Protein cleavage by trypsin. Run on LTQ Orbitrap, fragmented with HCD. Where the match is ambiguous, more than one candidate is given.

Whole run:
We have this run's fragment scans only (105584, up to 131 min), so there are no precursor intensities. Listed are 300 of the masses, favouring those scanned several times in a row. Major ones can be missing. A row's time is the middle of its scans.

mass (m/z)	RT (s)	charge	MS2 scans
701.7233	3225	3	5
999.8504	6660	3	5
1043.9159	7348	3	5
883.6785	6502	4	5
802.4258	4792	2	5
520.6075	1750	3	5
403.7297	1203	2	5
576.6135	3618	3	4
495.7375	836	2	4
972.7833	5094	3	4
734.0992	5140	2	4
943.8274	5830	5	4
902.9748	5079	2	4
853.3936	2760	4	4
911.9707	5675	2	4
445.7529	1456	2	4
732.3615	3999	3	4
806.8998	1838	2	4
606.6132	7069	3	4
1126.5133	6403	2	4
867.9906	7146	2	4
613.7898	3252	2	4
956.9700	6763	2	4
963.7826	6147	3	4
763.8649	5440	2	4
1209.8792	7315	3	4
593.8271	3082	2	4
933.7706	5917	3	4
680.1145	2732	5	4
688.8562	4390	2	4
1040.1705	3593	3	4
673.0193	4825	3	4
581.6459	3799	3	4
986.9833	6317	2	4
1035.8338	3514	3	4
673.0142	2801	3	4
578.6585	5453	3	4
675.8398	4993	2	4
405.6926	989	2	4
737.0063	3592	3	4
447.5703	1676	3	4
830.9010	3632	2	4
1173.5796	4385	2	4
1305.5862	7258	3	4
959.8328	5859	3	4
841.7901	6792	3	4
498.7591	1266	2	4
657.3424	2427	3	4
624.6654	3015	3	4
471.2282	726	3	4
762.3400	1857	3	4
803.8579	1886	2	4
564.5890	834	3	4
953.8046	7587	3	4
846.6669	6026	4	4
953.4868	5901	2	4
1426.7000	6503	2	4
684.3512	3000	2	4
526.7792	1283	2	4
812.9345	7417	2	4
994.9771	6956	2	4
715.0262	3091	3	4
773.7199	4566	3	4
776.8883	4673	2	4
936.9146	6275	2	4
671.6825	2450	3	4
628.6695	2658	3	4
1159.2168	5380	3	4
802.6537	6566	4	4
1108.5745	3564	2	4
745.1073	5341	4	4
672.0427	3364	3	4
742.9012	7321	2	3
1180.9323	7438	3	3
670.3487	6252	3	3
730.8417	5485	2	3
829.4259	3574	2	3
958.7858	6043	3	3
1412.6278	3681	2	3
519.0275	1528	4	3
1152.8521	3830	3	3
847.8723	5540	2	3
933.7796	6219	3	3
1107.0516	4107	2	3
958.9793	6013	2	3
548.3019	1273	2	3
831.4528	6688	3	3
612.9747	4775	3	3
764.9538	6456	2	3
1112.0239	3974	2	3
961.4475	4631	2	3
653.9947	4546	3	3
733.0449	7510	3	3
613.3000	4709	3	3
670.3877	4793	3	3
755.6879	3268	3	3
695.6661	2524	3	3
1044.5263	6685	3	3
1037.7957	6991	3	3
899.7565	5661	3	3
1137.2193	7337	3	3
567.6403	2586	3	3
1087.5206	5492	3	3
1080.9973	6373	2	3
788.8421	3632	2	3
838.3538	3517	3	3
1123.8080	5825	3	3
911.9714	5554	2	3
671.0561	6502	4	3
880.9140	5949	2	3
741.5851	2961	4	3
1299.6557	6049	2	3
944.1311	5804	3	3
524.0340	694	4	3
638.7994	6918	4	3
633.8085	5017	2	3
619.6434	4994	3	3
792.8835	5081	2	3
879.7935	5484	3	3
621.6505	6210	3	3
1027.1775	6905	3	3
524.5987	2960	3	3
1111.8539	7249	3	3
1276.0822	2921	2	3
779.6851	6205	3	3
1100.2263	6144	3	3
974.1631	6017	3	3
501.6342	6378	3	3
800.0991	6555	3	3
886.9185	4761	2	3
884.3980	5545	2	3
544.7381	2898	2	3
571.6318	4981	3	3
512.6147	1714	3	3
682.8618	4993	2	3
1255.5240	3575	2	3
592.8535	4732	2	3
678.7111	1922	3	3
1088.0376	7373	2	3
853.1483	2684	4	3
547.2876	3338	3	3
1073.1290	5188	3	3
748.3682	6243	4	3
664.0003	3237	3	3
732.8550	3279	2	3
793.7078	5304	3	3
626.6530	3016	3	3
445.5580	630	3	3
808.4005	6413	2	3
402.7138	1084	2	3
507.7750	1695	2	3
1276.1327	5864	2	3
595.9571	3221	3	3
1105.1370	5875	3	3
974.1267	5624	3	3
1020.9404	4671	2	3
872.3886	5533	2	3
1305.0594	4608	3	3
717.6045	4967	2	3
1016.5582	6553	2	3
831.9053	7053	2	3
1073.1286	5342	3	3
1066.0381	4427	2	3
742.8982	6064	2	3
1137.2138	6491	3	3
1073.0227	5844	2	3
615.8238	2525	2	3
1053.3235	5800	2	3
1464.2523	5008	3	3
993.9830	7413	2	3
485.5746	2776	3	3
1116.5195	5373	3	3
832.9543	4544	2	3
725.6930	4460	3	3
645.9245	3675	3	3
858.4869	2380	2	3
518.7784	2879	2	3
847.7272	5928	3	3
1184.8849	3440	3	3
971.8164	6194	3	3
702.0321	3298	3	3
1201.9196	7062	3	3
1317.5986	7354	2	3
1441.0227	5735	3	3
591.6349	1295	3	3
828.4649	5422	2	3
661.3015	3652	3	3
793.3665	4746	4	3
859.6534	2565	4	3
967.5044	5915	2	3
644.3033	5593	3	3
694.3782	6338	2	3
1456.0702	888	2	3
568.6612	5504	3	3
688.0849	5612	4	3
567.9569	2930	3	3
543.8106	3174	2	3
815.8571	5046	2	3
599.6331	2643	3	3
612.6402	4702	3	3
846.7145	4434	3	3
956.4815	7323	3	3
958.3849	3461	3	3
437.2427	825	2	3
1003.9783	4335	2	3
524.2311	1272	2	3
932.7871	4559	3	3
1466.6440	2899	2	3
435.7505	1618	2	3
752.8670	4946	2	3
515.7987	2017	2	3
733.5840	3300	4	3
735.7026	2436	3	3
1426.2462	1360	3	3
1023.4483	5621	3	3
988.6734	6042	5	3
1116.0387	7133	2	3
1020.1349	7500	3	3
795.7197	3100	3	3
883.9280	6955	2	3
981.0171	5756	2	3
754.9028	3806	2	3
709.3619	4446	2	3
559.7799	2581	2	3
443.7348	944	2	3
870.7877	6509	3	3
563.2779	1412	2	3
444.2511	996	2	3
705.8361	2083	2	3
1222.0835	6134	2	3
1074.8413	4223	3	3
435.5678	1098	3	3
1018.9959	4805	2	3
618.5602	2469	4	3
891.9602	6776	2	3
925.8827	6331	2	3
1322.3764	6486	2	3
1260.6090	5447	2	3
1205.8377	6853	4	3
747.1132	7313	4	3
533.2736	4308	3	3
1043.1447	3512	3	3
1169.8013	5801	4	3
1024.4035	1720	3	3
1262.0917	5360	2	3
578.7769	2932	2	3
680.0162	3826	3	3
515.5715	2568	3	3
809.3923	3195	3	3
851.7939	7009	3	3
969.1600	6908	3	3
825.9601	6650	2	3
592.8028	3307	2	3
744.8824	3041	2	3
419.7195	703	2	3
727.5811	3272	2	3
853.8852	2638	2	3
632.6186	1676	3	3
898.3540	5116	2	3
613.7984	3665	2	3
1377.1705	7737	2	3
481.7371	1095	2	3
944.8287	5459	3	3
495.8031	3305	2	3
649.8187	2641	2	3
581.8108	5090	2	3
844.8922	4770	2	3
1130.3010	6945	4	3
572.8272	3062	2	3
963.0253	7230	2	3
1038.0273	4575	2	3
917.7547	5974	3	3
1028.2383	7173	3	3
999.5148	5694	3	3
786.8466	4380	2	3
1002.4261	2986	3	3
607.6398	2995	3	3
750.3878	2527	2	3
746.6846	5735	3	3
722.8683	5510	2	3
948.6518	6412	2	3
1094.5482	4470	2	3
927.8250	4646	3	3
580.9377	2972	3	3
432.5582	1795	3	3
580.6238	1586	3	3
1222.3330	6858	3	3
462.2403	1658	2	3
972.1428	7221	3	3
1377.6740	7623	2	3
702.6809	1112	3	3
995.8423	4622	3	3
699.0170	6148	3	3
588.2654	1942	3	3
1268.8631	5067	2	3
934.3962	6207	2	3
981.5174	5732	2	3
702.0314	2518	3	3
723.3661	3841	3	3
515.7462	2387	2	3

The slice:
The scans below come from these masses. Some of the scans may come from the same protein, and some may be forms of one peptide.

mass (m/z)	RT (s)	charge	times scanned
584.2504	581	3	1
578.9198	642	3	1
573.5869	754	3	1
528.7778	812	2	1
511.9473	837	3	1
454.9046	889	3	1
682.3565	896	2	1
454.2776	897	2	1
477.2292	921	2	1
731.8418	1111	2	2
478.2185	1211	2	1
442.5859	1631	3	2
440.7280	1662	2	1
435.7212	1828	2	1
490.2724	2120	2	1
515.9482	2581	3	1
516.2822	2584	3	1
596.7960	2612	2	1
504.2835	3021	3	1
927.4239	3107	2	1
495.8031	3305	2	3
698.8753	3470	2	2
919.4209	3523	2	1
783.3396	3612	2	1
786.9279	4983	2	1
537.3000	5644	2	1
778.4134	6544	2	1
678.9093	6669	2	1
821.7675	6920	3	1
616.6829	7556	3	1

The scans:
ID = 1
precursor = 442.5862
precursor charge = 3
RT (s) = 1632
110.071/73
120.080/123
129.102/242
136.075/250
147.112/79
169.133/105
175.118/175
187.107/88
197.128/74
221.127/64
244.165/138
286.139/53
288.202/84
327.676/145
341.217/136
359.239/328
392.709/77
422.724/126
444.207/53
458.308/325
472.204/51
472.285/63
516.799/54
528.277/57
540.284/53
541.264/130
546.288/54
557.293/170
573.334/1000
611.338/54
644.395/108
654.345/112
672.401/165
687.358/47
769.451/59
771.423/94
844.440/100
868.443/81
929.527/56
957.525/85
Assignments: [(175.118, "y1"), (288.202, "y2"), (359.239, "y3"), (458.308, "y4"), (573.334, "y5"), (672.401, "y6"), (769.451, "y7"), (557.293, "b5"), (654.345, "b6"), (327.676, "b6^2+"), (868.443, "b8"), (169.133, "internal PV-28"), (197.128, "internal PV"), (286.139, "internal DVA"), (444.207, "internal KEGE")]
First choice: LKEGEPVDVAIR
Match confidence: secure
Alternative assignments: none in contention

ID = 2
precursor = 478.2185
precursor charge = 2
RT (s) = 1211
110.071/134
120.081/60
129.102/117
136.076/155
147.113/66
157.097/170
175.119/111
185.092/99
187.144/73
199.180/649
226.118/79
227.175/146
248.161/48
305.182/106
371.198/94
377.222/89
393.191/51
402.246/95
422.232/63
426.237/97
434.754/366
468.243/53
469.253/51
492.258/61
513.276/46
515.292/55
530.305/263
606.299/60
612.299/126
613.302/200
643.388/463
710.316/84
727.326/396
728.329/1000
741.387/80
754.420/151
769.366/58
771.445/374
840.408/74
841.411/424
Assignments: [(175.119, "y1"), (393.191, "y3"), (492.258, "y4"), (606.299, "y5"), (769.366, "y6"), (136.076, "Imm-Y")]
First choice: ADYNVSMR
Match confidence: probable
Alternative assignments: none in contention

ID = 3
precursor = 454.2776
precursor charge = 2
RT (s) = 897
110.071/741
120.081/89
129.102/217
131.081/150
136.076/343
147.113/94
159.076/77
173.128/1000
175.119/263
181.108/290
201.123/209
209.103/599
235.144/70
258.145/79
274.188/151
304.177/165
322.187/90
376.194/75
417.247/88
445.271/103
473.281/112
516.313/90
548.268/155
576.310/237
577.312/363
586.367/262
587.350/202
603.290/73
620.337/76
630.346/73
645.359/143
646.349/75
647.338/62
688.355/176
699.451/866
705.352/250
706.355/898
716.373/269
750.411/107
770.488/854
Assignments: [(175.119, "y1"), (274.188, "y2"), (473.281, "y4"), (586.367, "y5"), (699.451, "y6"), (770.488, "y7"), (209.103, "b2"), (322.187, "b3"), (304.177, "b3-18"), (181.108, "a2"), (445.271, "precursor-18^2+"), (110.071, "Imm-H")]
First choice: HALIQAVR
Match confidence: secure
Alternative assignments: none in contention

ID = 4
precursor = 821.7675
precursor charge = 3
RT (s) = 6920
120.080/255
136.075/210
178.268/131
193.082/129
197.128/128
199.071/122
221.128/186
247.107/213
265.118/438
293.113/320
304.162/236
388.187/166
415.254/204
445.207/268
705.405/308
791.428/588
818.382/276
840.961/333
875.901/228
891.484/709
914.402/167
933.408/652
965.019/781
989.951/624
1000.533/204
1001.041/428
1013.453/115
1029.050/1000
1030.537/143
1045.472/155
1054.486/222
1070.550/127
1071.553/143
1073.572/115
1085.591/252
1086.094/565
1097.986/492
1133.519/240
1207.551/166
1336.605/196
Assignments: [(705.405, "y12^2+"), (791.428, "y14^2+"), (840.961, "y15^2+"), (891.484, "y16^2+"), (965.019, "y17^2+"), (1000.533, "y18^2+"), (1029.050, "y19^2+"), (1085.591, "y20^2+"), (293.113, "b2"), (388.187, "b3-18"), (445.207, "b4-18"), (265.118, "a2"), (120.080, "Imm-F"), (136.075, "Imm-Y"), (1001.041, "y18^2+ iso1"), (1086.094, "y20^2+ iso1")]
First choice: EYLGAFTVGDQLLWGAAEPLRR with an M+1 precursor
Match confidence: probable
Alternative assignments: none in contention

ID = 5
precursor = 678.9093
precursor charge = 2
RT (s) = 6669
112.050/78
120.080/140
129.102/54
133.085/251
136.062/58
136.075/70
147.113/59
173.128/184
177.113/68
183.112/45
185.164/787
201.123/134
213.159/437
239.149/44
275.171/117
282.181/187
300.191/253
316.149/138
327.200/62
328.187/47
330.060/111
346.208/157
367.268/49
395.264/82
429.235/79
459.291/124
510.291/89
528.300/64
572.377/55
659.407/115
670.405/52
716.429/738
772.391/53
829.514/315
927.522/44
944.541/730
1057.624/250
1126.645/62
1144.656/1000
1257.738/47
Assignments: [(147.113, "y1"), (275.171, "y3"), (346.208, "y4"), (459.291, "y5"), (572.377, "y6"), (659.407, "y7"), (716.429, "y8"), (829.514, "y9"), (944.541, "y10"), (1057.624, "y11"), (1144.656, "y12"), (1257.738, "y13"), (213.159, "b2"), (300.191, "b3"), (528.300, "b5"), (129.102, "y1-18"), (201.123, "y2-17"), (927.522, "y10-17"), (1126.645, "y12-18"), (282.181, "b3-18"), (395.264, "b4-18"), (510.291, "b5-18"), (185.164, "a2"), (316.149, "internal SLD"), (429.235, "internal LSLD")]
First choice: VLSLDLGSLLAGAK
Match confidence: secure
Alternative assignments: none in contention

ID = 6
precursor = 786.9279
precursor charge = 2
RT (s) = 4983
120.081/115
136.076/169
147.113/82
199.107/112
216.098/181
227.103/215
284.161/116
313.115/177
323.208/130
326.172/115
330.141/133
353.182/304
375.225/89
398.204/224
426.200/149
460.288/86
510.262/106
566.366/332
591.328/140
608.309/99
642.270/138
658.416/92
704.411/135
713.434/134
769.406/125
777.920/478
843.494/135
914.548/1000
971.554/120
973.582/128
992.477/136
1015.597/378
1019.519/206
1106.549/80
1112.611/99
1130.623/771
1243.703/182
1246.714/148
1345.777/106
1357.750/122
Assignments: [(460.288, "y4"), (591.328, "y5"), (704.411, "y6"), (914.548, "y8"), (1015.597, "y9"), (1130.623, "y10"), (1243.703, "y11"), (1357.750, "y12"), (216.098, "b2"), (330.141, "b3"), (1112.611, "y10-18"), (313.115, "b3-17"), (426.200, "b4-17"), (642.270, "b6-17"), (777.920, "precursor-18^2+"), (199.107, "internal TP")]
First choice: QSNIDTPIIMLTAR
Match confidence: secure
Alternative assignments: none in contention

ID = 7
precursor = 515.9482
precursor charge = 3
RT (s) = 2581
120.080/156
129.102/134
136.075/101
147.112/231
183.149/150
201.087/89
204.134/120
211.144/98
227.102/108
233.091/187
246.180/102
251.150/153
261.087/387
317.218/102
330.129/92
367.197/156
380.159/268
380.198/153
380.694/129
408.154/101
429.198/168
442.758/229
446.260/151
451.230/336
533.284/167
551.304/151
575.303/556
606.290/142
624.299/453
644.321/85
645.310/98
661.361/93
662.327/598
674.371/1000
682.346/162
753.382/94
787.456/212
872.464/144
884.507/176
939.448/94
Assignments: [(147.112, "y1"), (246.180, "y2"), (317.218, "y3"), (446.260, "y4"), (575.303, "y5"), (674.371, "y6"), (787.456, "y7"), (884.507, "y8"), (442.758, "y8^2+"), (533.284, "b5"), (662.327, "b6"), (872.464, "b8"), (129.102, "y1-18"), (644.321, "b6-18"), (183.149, "internal PL-28"), (201.087, "internal AE"), (211.144, "internal PL"), (227.102, "internal EP"), (251.150, "internal HL"), (330.129, "internal EEA"), (429.198, "internal VEEA"), (451.230, "internal HLAE")]
First choice: NPHLAEPLVEEAVK
Match confidence: secure
Alternative assignments: none in contention

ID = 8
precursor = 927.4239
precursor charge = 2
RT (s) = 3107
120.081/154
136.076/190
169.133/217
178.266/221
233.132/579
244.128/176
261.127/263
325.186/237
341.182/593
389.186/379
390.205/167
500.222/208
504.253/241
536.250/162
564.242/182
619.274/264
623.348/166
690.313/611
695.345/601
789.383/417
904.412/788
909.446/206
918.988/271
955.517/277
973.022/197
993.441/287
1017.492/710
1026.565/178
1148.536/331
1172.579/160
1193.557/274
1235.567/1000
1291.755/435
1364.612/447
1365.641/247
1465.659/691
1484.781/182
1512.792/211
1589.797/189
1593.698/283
Assignments: [(390.205, "y4"), (504.253, "y5"), (690.313, "y7"), (789.383, "y8"), (904.412, "y9"), (1017.492, "y10"), (1148.536, "y11"), (1364.612, "y13"), (1465.659, "y14"), (261.127, "b2"), (389.186, "b3"), (619.274, "b5"), (1235.567, "b11"), (325.186, "b3-64"), (233.132, "a2")]
First choice: M(+15.99)IQTESMLDVADNSGAR
Match confidence: secure
Alternative assignments: none in contention

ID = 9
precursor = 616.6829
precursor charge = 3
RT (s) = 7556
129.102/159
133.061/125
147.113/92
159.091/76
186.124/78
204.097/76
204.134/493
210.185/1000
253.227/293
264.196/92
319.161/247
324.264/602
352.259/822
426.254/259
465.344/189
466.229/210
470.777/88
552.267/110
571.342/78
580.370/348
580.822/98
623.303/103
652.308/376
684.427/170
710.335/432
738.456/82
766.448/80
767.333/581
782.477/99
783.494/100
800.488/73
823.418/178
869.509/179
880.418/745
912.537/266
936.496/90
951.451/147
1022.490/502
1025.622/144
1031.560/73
Assignments: [(147.113, "y1"), (552.267, "y4"), (623.303, "y5"), (710.335, "y6"), (823.418, "y7"), (936.496, "y8"), (571.342, "b5"), (684.427, "b6"), (783.494, "b7"), (912.537, "b8"), (1025.622, "b9"), (129.102, "y1-18")]
First choice: KTVLELVELISAFEEK
Match confidence: secure
Alternative assignments: none in contention

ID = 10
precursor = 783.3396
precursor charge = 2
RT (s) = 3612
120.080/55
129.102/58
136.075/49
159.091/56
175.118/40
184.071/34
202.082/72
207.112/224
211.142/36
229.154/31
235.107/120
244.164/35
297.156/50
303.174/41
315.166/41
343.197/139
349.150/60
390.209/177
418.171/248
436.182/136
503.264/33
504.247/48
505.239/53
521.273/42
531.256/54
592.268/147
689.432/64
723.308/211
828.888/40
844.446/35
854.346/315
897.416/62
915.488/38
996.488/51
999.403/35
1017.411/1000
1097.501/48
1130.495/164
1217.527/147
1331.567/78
Assignments: [(175.118, "y1"), (303.174, "y3"), (390.209, "y4"), (505.239, "y5"), (592.268, "y6"), (723.308, "y7"), (854.346, "y8"), (1017.411, "y9"), (1130.495, "y10"), (1217.527, "y11"), (1331.567, "y12"), (235.107, "b2"), (349.150, "b3"), (436.182, "b4"), (999.403, "y9-18"), (418.171, "b4-18"), (531.256, "b5-18"), (207.112, "a2"), (184.071, "internal NS-18"), (202.082, "internal NS"), (297.156, "internal NSI-18"), (315.166, "internal NSI"), (120.080, "Imm-F"), (136.075, "Imm-Y")]
First choice: SFNSIYMMSDSGAR
Match confidence: secure
Alternative assignments: none in contention

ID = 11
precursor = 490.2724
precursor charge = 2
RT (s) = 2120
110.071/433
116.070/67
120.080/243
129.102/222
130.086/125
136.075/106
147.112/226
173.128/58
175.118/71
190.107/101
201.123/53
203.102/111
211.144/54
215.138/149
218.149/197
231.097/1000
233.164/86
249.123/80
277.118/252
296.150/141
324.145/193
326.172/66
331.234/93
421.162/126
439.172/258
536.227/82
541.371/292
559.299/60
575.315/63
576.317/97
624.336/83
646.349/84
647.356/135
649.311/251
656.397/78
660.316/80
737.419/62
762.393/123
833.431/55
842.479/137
Assignments: [(147.112, "y1"), (218.149, "y2"), (331.234, "y3"), (541.371, "y5"), (656.397, "y6"), (842.479, "y7"), (324.145, "b2"), (439.172, "b3"), (536.227, "b4"), (649.311, "b5"), (762.393, "b6"), (833.431, "b7"), (129.102, "y1-18"), (130.086, "y1-17"), (201.123, "y2-17"), (421.162, "b3-18"), (296.150, "a2"), (211.144, "internal PL"), (326.172, "internal DPL"), (110.071, "Imm-H")]
First choice: HWDPLLAK
Match confidence: secure
Alternative assignments: none in contention

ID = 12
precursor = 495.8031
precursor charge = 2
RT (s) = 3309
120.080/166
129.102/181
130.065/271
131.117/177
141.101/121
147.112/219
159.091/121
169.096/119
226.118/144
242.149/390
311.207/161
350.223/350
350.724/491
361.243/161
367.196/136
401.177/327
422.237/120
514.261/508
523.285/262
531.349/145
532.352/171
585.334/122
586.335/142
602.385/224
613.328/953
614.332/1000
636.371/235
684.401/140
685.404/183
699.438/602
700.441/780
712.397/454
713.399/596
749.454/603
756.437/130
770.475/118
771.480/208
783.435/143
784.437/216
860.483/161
Assignments: [(147.112, "y1"), (367.196, "y3"), (523.285, "y5"), (636.371, "y6"), (749.454, "y7"), (242.149, "b2"), (129.102, "y1-18"), (860.483, "y8-17")]
First choice: LQLIGVGYK
Match confidence: secure
Alternative assignments: none in contention
Likely interfering peptide: REDLVVAPAGITLK (3+, m/z 494.63): y3 361.243, b3 401.177, b4 514.261, y5 531.349, y6 602.385, b5 613.328, y7 699.438, b6 712.397, y8 770.475, b7 783.435

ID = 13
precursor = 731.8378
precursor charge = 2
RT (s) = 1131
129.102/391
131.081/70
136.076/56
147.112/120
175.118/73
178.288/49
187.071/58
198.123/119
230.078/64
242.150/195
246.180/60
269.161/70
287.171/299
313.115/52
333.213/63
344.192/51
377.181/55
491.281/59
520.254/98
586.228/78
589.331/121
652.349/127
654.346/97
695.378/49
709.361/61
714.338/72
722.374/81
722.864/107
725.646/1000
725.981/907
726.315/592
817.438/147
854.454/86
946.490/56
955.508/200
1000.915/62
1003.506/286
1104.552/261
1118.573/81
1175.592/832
Assignments: [(147.112, "y1"), (246.180, "y2"), (589.331, "y5"), (817.438, "y7"), (946.490, "y8"), (1003.506, "y9"), (1104.552, "y10"), (230.078, "b3"), (129.102, "y1-18")]
First choice: GDGETGEDITQNVK
Match confidence: secure
Alternative assignments: none in contention

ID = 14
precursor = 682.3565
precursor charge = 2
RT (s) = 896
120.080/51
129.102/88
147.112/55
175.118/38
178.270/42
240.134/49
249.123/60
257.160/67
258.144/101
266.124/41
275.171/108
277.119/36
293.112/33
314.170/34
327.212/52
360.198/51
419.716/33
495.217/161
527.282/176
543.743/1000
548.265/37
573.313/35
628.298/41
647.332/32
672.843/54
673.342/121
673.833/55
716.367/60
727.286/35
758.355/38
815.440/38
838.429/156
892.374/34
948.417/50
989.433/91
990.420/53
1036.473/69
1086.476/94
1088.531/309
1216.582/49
Assignments: [(147.112, "y1"), (275.171, "y2"), (548.265, "y5"), (647.332, "y6"), (327.212, "b3"), (716.367, "b6"), (815.440, "b7"), (1088.531, "b10"), (1216.582, "b11"), (129.102, "y1-18"), (257.160, "y2-18"), (258.144, "y2-17"), (758.355, "y7-18"), (672.843, "precursor-18^2+"), (673.342, "precursor-17^2+")]
First choice: LGRPYEVGTDQK with an M+1 precursor
Match confidence: probable
Alternative assignments: none in contention

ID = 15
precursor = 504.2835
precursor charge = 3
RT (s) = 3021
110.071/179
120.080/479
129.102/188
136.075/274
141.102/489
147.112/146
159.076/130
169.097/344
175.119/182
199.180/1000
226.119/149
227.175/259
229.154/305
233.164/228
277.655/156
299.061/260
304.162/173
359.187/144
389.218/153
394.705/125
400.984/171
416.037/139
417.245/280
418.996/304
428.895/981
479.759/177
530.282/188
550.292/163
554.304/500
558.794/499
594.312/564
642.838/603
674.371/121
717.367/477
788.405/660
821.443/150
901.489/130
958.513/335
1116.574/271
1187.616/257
Assignments: [(175.119, "y1"), (304.162, "y2"), (417.245, "y3"), (554.304, "y4"), (277.655, "y4^2+"), (717.367, "y5"), (359.187, "y5^2+"), (788.405, "y6"), (394.705, "y6^2+"), (901.489, "y7"), (958.513, "y8"), (479.759, "y8^2+"), (530.282, "y9^2+"), (1116.574, "y10"), (558.794, "y10^2+"), (1187.616, "y11"), (594.312, "y11^2+"), (642.838, "y12^2+"), (428.895, "y12^3+"), (227.175, "b2"), (199.180, "a2"), (141.102, "internal PA-28"), (159.076, "internal GT"), (169.097, "internal PA"), (226.119, "internal PAG"), (110.071, "Imm-H"), (136.075, "Imm-Y")]
First choice: LIPAGTGLAYHLER
Match confidence: secure
Alternative assignments: none in contention

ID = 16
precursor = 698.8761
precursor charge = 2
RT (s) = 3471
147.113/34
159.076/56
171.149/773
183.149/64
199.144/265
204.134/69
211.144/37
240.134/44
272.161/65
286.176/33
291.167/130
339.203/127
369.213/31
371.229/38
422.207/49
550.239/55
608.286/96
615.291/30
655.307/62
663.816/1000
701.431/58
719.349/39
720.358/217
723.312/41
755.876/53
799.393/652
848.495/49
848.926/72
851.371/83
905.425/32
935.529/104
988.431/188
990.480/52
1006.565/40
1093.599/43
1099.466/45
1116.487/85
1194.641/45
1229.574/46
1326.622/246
Assignments: [(701.431, "y7"), (848.495, "y8"), (935.529, "y9"), (1006.565, "y10"), (1093.599, "y11"), (1194.641, "y12")]
First choice: TTTSASFATGLALR
Match confidence: probable
Alternative assignments: none in contention

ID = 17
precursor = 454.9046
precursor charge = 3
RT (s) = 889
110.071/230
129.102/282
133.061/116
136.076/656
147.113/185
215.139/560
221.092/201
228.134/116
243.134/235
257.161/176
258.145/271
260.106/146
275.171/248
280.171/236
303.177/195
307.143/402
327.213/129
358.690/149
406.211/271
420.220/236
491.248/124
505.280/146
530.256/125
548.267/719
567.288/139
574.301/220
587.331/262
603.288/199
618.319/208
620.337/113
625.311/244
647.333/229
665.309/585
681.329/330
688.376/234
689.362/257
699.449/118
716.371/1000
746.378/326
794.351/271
Assignments: [(147.113, "y1"), (275.171, "y2"), (491.248, "y4"), (548.267, "y5"), (647.333, "y6"), (625.311, "y11^2+"), (327.213, "b3"), (587.331, "b5"), (716.371, "b6"), (358.690, "b6^2+"), (129.102, "y1-18"), (257.161, "y2-18"), (258.145, "y2-17"), (530.256, "y5-18"), (688.376, "a6"), (136.076, "Imm-Y")]
First choice: LGRPYEVGTDQK
Match confidence: secure
Alternative assignments: none in contention

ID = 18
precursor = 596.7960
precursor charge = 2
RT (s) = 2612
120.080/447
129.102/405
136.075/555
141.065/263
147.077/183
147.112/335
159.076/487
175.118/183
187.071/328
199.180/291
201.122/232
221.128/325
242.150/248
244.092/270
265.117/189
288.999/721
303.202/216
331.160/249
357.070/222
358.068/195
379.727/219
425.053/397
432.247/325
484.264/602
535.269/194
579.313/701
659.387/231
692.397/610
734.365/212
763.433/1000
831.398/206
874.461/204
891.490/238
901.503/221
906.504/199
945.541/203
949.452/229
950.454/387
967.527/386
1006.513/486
Assignments: [(147.112, "y1"), (303.202, "y3"), (432.247, "y4"), (579.313, "y5"), (692.397, "y6"), (763.433, "y7"), (891.490, "y8"), (1006.513, "y9"), (187.071, "b2"), (129.102, "y1-18"), (874.461, "y8-17"), (159.076, "a2"), (120.080, "Imm-F")]
First choice: GEDQALFEGVK
Match confidence: secure
Alternative assignments: none in contention

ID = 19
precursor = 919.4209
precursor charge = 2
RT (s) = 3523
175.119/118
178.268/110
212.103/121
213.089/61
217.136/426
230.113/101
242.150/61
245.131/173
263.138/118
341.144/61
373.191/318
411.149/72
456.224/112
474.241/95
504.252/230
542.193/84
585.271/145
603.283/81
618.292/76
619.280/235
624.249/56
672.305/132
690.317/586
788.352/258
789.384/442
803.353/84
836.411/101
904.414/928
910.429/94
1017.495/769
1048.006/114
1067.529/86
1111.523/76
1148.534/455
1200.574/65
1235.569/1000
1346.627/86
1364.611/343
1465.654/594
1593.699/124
Relative to scan 8, this peptide measures about 16.01 Da lighter. The peaks in common include scan 8's y5, y8, y9, y10, y13 and y14.
Assignments: [(175.119, "y1"), (504.252, "y5"), (619.280, "y6"), (789.384, "y8"), (904.414, "y9"), (1017.495, "y10"), (1235.569, "y12"), (618.292, "y12^2+"), (1364.611, "y13"), (1465.654, "y14"), (1593.699, "y15"), (245.131, "b2"), (373.191, "b3"), (474.241, "b4"), (603.283, "b5"), (690.317, "b6"), (1148.534, "b10"), (788.352, "y15-18^2+"), (456.224, "b4-18"), (585.271, "b5-18"), (672.305, "b6-18"), (217.136, "a2"), (910.429, "precursor-18^2+"), (212.103, "internal QT-18"), (230.113, "internal QT"), (242.150, "internal IQ")]
First choice: MIQTESMLDVADNSGAR
Match confidence: secure
Alternative assignments: none in contention

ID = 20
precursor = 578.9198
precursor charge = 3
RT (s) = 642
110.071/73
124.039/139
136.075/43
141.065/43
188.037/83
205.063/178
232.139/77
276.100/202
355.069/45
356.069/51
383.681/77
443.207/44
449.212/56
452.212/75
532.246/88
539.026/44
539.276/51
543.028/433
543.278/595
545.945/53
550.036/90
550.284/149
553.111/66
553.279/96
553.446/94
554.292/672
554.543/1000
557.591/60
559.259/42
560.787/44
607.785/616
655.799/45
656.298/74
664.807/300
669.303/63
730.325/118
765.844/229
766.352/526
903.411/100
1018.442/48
Assignments: [(232.139, "y2"), (532.246, "y6"), (669.303, "y7"), (766.352, "y8"), (383.681, "y8^2+"), (903.411, "y9"), (452.212, "y9^2+"), (1018.442, "y10"), (559.259, "y11^2+"), (607.785, "y12^2+"), (664.807, "y13^2+"), (730.325, "y14^2+"), (765.844, "y15^2+"), (205.063, "b2"), (276.100, "b3"), (443.207, "y9-18^2+"), (655.799, "y13-18^2+"), (656.298, "y13-17^2+"), (141.065, "b2-64"), (449.212, "internal PVDH"), (110.071, "Imm-H")]
First choice: GM(+15.99)AMNPVDHPHGGGEGR
Match confidence: secure
Alternative assignments: none in contention

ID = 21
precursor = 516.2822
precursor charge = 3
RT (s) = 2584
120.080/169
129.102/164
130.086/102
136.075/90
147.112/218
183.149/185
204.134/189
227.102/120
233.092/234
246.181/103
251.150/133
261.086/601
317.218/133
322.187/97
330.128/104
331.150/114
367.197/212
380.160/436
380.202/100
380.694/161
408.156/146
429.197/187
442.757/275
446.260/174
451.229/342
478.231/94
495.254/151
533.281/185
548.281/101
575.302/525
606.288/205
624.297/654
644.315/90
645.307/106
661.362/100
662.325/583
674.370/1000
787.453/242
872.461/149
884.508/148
Assignments: [(147.112, "y1"), (246.181, "y2"), (317.218, "y3"), (446.260, "y4"), (575.302, "y5"), (674.370, "y6"), (787.453, "y7"), (884.508, "y8"), (442.757, "y8^2+"), (533.281, "b5"), (662.325, "b6"), (872.461, "b8"), (129.102, "y1-18"), (130.086, "y1-17"), (331.150, "b3-18"), (644.315, "b6-18"), (227.102, "internal EP"), (251.150, "internal HL"), (322.187, "internal HLA"), (330.128, "internal EEA"), (429.197, "internal VEEA"), (451.229, "internal HLAE"), (548.281, "internal PHLAE")]
First choice: NPHLAEPLVEEAVK with an M+1 precursor
Match confidence: secure
Alternative assignments: none in contention

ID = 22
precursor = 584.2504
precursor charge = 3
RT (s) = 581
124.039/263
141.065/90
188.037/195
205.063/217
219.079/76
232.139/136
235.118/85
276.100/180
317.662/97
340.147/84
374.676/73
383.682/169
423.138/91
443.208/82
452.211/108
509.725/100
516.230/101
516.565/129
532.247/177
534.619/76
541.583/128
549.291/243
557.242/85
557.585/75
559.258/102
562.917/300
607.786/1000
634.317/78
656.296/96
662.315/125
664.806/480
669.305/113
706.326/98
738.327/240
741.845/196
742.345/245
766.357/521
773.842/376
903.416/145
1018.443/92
Against scan 20, the neutral mass is about 15.99 Da heavier. The peaks in common include that scan's y8, y8^2+, y9, y9^2+, y10, y11^2+, y12^2+ and y13^2+. Shifted by that mass, divided by the ion's charge: scan 20's y14^2+ to 738.327, y15^2+ to 773.842.
Assignments: [(232.139, "y2"), (532.247, "y6"), (669.305, "y7"), (766.357, "y8"), (383.682, "y8^2+"), (903.416, "y9"), (452.211, "y9^2+"), (1018.443, "y10"), (509.725, "y10^2+"), (559.258, "y11^2+"), (607.786, "y12^2+"), (664.806, "y13^2+"), (738.327, "y14^2+"), (773.842, "y15^2+"), (516.230, "y15^3+"), (205.063, "b2"), (276.100, "b3"), (423.138, "b4"), (374.676, "y8-18^2+"), (443.208, "y9-18^2+"), (656.296, "y13-17^2+"), (706.326, "y14-64^2+"), (741.845, "y15-64^2+"), (141.065, "b2-64"), (562.917, "precursor-64^3+"), (219.079, "internal M(+15.99)A"), (235.118, "internal HP"), (516.565, "y15^3+ iso1"), (742.345, "y15-64^2+ iso1")]
First choice: GM(+15.99)AM(+15.99)NPVDHPHGGGEGR
Match confidence: secure
Alternative assignments: none in contention

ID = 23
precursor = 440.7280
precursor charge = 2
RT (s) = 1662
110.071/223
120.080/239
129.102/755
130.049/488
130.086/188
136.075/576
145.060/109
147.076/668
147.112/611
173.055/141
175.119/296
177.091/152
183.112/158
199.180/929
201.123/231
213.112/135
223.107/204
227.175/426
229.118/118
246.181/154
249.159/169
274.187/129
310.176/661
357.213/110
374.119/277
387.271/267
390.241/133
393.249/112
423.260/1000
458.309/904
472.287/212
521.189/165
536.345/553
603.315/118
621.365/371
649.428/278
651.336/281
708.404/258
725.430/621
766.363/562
Assignments: [(175.119, "y1"), (274.187, "y2"), (387.271, "y3"), (458.309, "y4"), (621.365, "y5"), (708.404, "y6"), (173.055, "b2"), (145.060, "a2"), (136.075, "Imm-Y")]
First choice: DGSYAIVR
Match confidence: secure
Alternative assignments: none in contention

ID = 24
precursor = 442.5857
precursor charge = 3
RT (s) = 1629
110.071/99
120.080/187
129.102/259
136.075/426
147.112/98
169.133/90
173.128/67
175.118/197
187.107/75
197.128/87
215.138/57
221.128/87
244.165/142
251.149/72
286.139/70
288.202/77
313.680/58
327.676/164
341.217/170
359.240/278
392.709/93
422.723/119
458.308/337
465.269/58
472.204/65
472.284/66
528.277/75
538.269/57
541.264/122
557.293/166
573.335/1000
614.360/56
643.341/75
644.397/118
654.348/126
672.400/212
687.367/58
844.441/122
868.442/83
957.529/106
Same precursor as scan 1 and at about the same time. Recurring here: that scan's b6^2+, b8, y1, y2, y3, y4, y5 and y6.
Assignments: [(175.118, "y1"), (288.202, "y2"), (359.240, "y3"), (458.308, "y4"), (573.335, "y5"), (672.400, "y6"), (557.293, "b5"), (654.348, "b6"), (327.676, "b6^2+"), (868.442, "b8"), (169.133, "internal PV-28"), (197.128, "internal PV"), (286.139, "internal DVA")]
First choice: LKEGEPVDVAIR
Match confidence: secure
Alternative assignments: none in contention

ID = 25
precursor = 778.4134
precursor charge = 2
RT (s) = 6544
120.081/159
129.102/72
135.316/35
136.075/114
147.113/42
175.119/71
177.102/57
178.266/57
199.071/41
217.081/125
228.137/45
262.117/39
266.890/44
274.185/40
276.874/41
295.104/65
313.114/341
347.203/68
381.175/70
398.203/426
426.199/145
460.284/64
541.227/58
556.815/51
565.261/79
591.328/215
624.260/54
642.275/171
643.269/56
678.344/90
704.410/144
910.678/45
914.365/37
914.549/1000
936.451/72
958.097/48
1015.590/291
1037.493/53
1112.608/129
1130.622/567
Compared with scan 6, this peptide measures about 17.03 Da lighter. The peaks in common include scan 6's y4, y5, y6, y8, y9 and y10. Moved by the same mass: that scan's b2 to 199.071, b3 to 313.114.
Assignments: [(175.119, "y1"), (347.203, "y3"), (460.284, "y4"), (591.328, "y5"), (704.410, "y6"), (914.549, "y8"), (1015.590, "y9"), (1130.622, "y10"), (199.071, "b2"), (313.114, "b3"), (426.199, "b4"), (541.227, "b5"), (642.275, "b6"), (1112.608, "y10-18"), (556.815, "y10-18^2+"), (295.104, "b3-18"), (624.260, "b6-18"), (398.203, "a4"), (217.081, "internal DT")]
First choice: (-17.03)-QSNIDTPIIMLTAR
Match confidence: secure
Alternative assignments: none in contention

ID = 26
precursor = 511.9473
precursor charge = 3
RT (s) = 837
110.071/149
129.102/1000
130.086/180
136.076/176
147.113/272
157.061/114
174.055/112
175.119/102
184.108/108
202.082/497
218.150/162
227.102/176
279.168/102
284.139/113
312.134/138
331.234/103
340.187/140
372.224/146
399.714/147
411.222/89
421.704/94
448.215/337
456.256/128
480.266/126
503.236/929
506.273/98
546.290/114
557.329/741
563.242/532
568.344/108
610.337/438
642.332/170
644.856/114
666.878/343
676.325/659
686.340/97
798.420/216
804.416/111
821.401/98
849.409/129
Assignments: [(147.113, "y1"), (218.150, "y2"), (331.234, "y3"), (557.329, "y5"), (279.168, "y5^2+"), (546.290, "y9^2+"), (610.337, "y10^2+"), (666.878, "y11^2+"), (202.082, "b2"), (686.340, "b6"), (849.409, "b7"), (129.102, "y1-18"), (130.086, "y1-17"), (480.266, "y8-17^2+"), (506.273, "precursor-17^3+"), (340.187, "internal PEI"), (411.222, "internal PEIA"), (136.076, "Imm-Y")]
First choice: SNIKDQYKPEIAK
Match confidence: secure
Alternative assignments: none in contention

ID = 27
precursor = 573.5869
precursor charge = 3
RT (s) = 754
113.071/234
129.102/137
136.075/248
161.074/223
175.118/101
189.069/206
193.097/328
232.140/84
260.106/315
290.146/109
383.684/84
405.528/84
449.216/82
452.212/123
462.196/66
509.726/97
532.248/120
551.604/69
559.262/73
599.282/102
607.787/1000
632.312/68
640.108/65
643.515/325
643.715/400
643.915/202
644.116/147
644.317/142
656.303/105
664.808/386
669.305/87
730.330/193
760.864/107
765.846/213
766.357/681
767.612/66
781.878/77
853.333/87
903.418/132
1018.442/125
Relative to scan 20, this peptide measures about 16.00 Da lighter. The peaks in common include scan 20's y9, y9^2+, y10, y11^2+, y12^2+, y13^2+, y14^2+ and y15^2+. Moved by the same mass: that scan's b2 to 189.069, b3 to 260.106.
Assignments: [(175.118, "y1"), (232.140, "y2"), (532.248, "y6"), (669.305, "y7"), (766.357, "y8"), (383.684, "y8^2+"), (903.418, "y9"), (452.212, "y9^2+"), (1018.442, "y10"), (509.726, "y10^2+"), (559.262, "y11^2+"), (607.787, "y12^2+"), (664.808, "y13^2+"), (730.330, "y14^2+"), (765.846, "y15^2+"), (189.069, "b2"), (260.106, "b3"), (161.074, "a2"), (449.216, "internal PVDH")]
First choice: GMAMNPVDHPHGGGEGR
Match confidence: secure
Alternative assignments: none in contention

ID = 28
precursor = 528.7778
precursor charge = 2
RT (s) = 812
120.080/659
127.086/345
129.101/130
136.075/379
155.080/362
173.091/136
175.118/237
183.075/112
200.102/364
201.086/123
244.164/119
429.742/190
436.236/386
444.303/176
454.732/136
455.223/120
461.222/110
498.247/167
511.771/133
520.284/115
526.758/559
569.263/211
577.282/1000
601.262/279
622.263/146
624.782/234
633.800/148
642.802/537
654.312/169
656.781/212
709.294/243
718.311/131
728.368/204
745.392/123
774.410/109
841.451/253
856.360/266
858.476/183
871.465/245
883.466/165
Assignments: [(244.164, "y2"), (774.410, "y7"), (871.465, "y8"), (436.236, "y8^2+"), (129.101, "y1-18"), (136.075, "Imm-Y")]
First choice: ANPAQYPAPK
Match confidence: probable
Alternative assignments: none in contention

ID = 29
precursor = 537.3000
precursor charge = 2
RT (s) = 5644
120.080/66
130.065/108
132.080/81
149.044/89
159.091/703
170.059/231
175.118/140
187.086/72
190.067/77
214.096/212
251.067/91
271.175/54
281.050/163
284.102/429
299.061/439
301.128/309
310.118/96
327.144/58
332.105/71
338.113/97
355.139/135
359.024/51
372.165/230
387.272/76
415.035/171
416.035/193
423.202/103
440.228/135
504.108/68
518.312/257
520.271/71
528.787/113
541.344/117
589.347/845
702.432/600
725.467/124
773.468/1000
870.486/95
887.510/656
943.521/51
Assignments: [(175.118, "y1"), (387.272, "y3"), (518.312, "y4"), (589.347, "y5"), (702.432, "y6"), (773.468, "y7"), (887.510, "y8"), (301.128, "b2"), (372.165, "b3"), (271.175, "y2-17"), (870.486, "y8-17"), (284.102, "b2-17"), (355.139, "b3-17"), (528.787, "precursor-17^2+"), (159.091, "Imm-W")]
First choice: WNALAMVLR
Match confidence: secure
Alternative assignments: none in contention

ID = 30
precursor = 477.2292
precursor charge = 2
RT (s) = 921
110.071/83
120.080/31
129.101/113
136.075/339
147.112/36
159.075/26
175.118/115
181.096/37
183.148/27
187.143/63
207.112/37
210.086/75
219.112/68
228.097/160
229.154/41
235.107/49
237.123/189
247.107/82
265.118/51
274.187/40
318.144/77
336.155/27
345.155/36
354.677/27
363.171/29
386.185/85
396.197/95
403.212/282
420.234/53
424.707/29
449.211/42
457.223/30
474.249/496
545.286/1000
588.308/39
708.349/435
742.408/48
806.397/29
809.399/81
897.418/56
Assignments: [(175.118, "y1"), (403.212, "y3"), (474.249, "y4"), (545.286, "y5"), (708.349, "y6"), (354.677, "y6^2+"), (809.399, "y7"), (386.185, "y3-17"), (457.223, "y4-17"), (396.197, "y7-18^2+"), (228.097, "b3-18"), (207.112, "internal YA-28"), (235.107, "internal YA"), (237.123, "internal TY-28"), (247.107, "internal TY-18"), (265.118, "internal TY"), (318.144, "internal TYA-18"), (336.155, "internal TYA"), (136.075, "Imm-Y")]
First choice: GSTYAAPMR
Match confidence: secure
Alternative assignments: none in contention

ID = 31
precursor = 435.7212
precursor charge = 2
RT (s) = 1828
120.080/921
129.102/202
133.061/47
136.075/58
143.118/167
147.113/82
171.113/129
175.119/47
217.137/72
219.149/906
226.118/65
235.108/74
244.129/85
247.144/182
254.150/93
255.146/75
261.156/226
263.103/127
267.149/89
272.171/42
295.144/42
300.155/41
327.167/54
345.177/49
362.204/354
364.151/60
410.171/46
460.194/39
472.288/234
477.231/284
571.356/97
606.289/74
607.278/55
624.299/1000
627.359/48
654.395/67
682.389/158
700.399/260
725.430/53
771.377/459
Assignments: [(147.113, "y1"), (261.156, "y2"), (362.204, "y3"), (477.231, "y4"), (624.299, "y5"), (247.144, "b2"), (129.102, "y1-18"), (244.129, "y2-17"), (345.177, "y3-17"), (606.289, "y5-18"), (607.278, "y5-17"), (219.149, "a2"), (235.108, "internal FD-28"), (263.103, "internal FD"), (267.149, "internal FF-28"), (295.144, "internal FF"), (364.151, "internal FDT"), (410.171, "internal FFD"), (120.080, "Imm-F")]
First choice: VFFDTNK
Match confidence: secure
Alternative assignments: none in contention

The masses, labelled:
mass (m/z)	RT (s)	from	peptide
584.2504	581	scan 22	GM(+15.99)AM(+15.99)NPVDHPHGGGEGR
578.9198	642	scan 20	GM(+15.99)AMNPVDHPHGGGEGR
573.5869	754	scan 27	GMAMNPVDHPHGGGEGR
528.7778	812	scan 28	ANPAQYPAPK
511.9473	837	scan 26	SNIKDQYKPEIAK
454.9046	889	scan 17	LGRPYEVGTDQK
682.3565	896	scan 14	LGRPYEVGTDQK with an M+1 precursor
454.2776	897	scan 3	HALIQAVR
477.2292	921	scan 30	GSTYAAPMR
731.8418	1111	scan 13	GDGETGEDITQNVK
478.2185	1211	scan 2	ADYNVSMR
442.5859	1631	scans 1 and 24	LKEGEPVDVAIR
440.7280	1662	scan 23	DGSYAIVR
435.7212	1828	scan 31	VFFDTNK
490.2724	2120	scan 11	HWDPLLAK
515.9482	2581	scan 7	NPHLAEPLVEEAVK
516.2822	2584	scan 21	NPHLAEPLVEEAVK with an M+1 precursor
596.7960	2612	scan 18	GEDQALFEGVK
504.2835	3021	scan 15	LIPAGTGLAYHLER
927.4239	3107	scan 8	M(+15.99)IQTESMLDVADNSGAR
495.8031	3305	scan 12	LQLIGVGYK
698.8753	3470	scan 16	TTTSASFATGLALR
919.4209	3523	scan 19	MIQTESMLDVADNSGAR
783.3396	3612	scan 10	SFNSIYMMSDSGAR
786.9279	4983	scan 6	QSNIDTPIIMLTAR
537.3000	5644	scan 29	WNALAMVLR
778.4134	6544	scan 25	(-17.03)-QSNIDTPIIMLTAR
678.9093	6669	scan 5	VLSLDLGSLLAGAK
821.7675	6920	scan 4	EYLGAFTVGDQLLWGAAEPLRR with an M+1 precursor
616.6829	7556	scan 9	KTVLELVELISAFEEK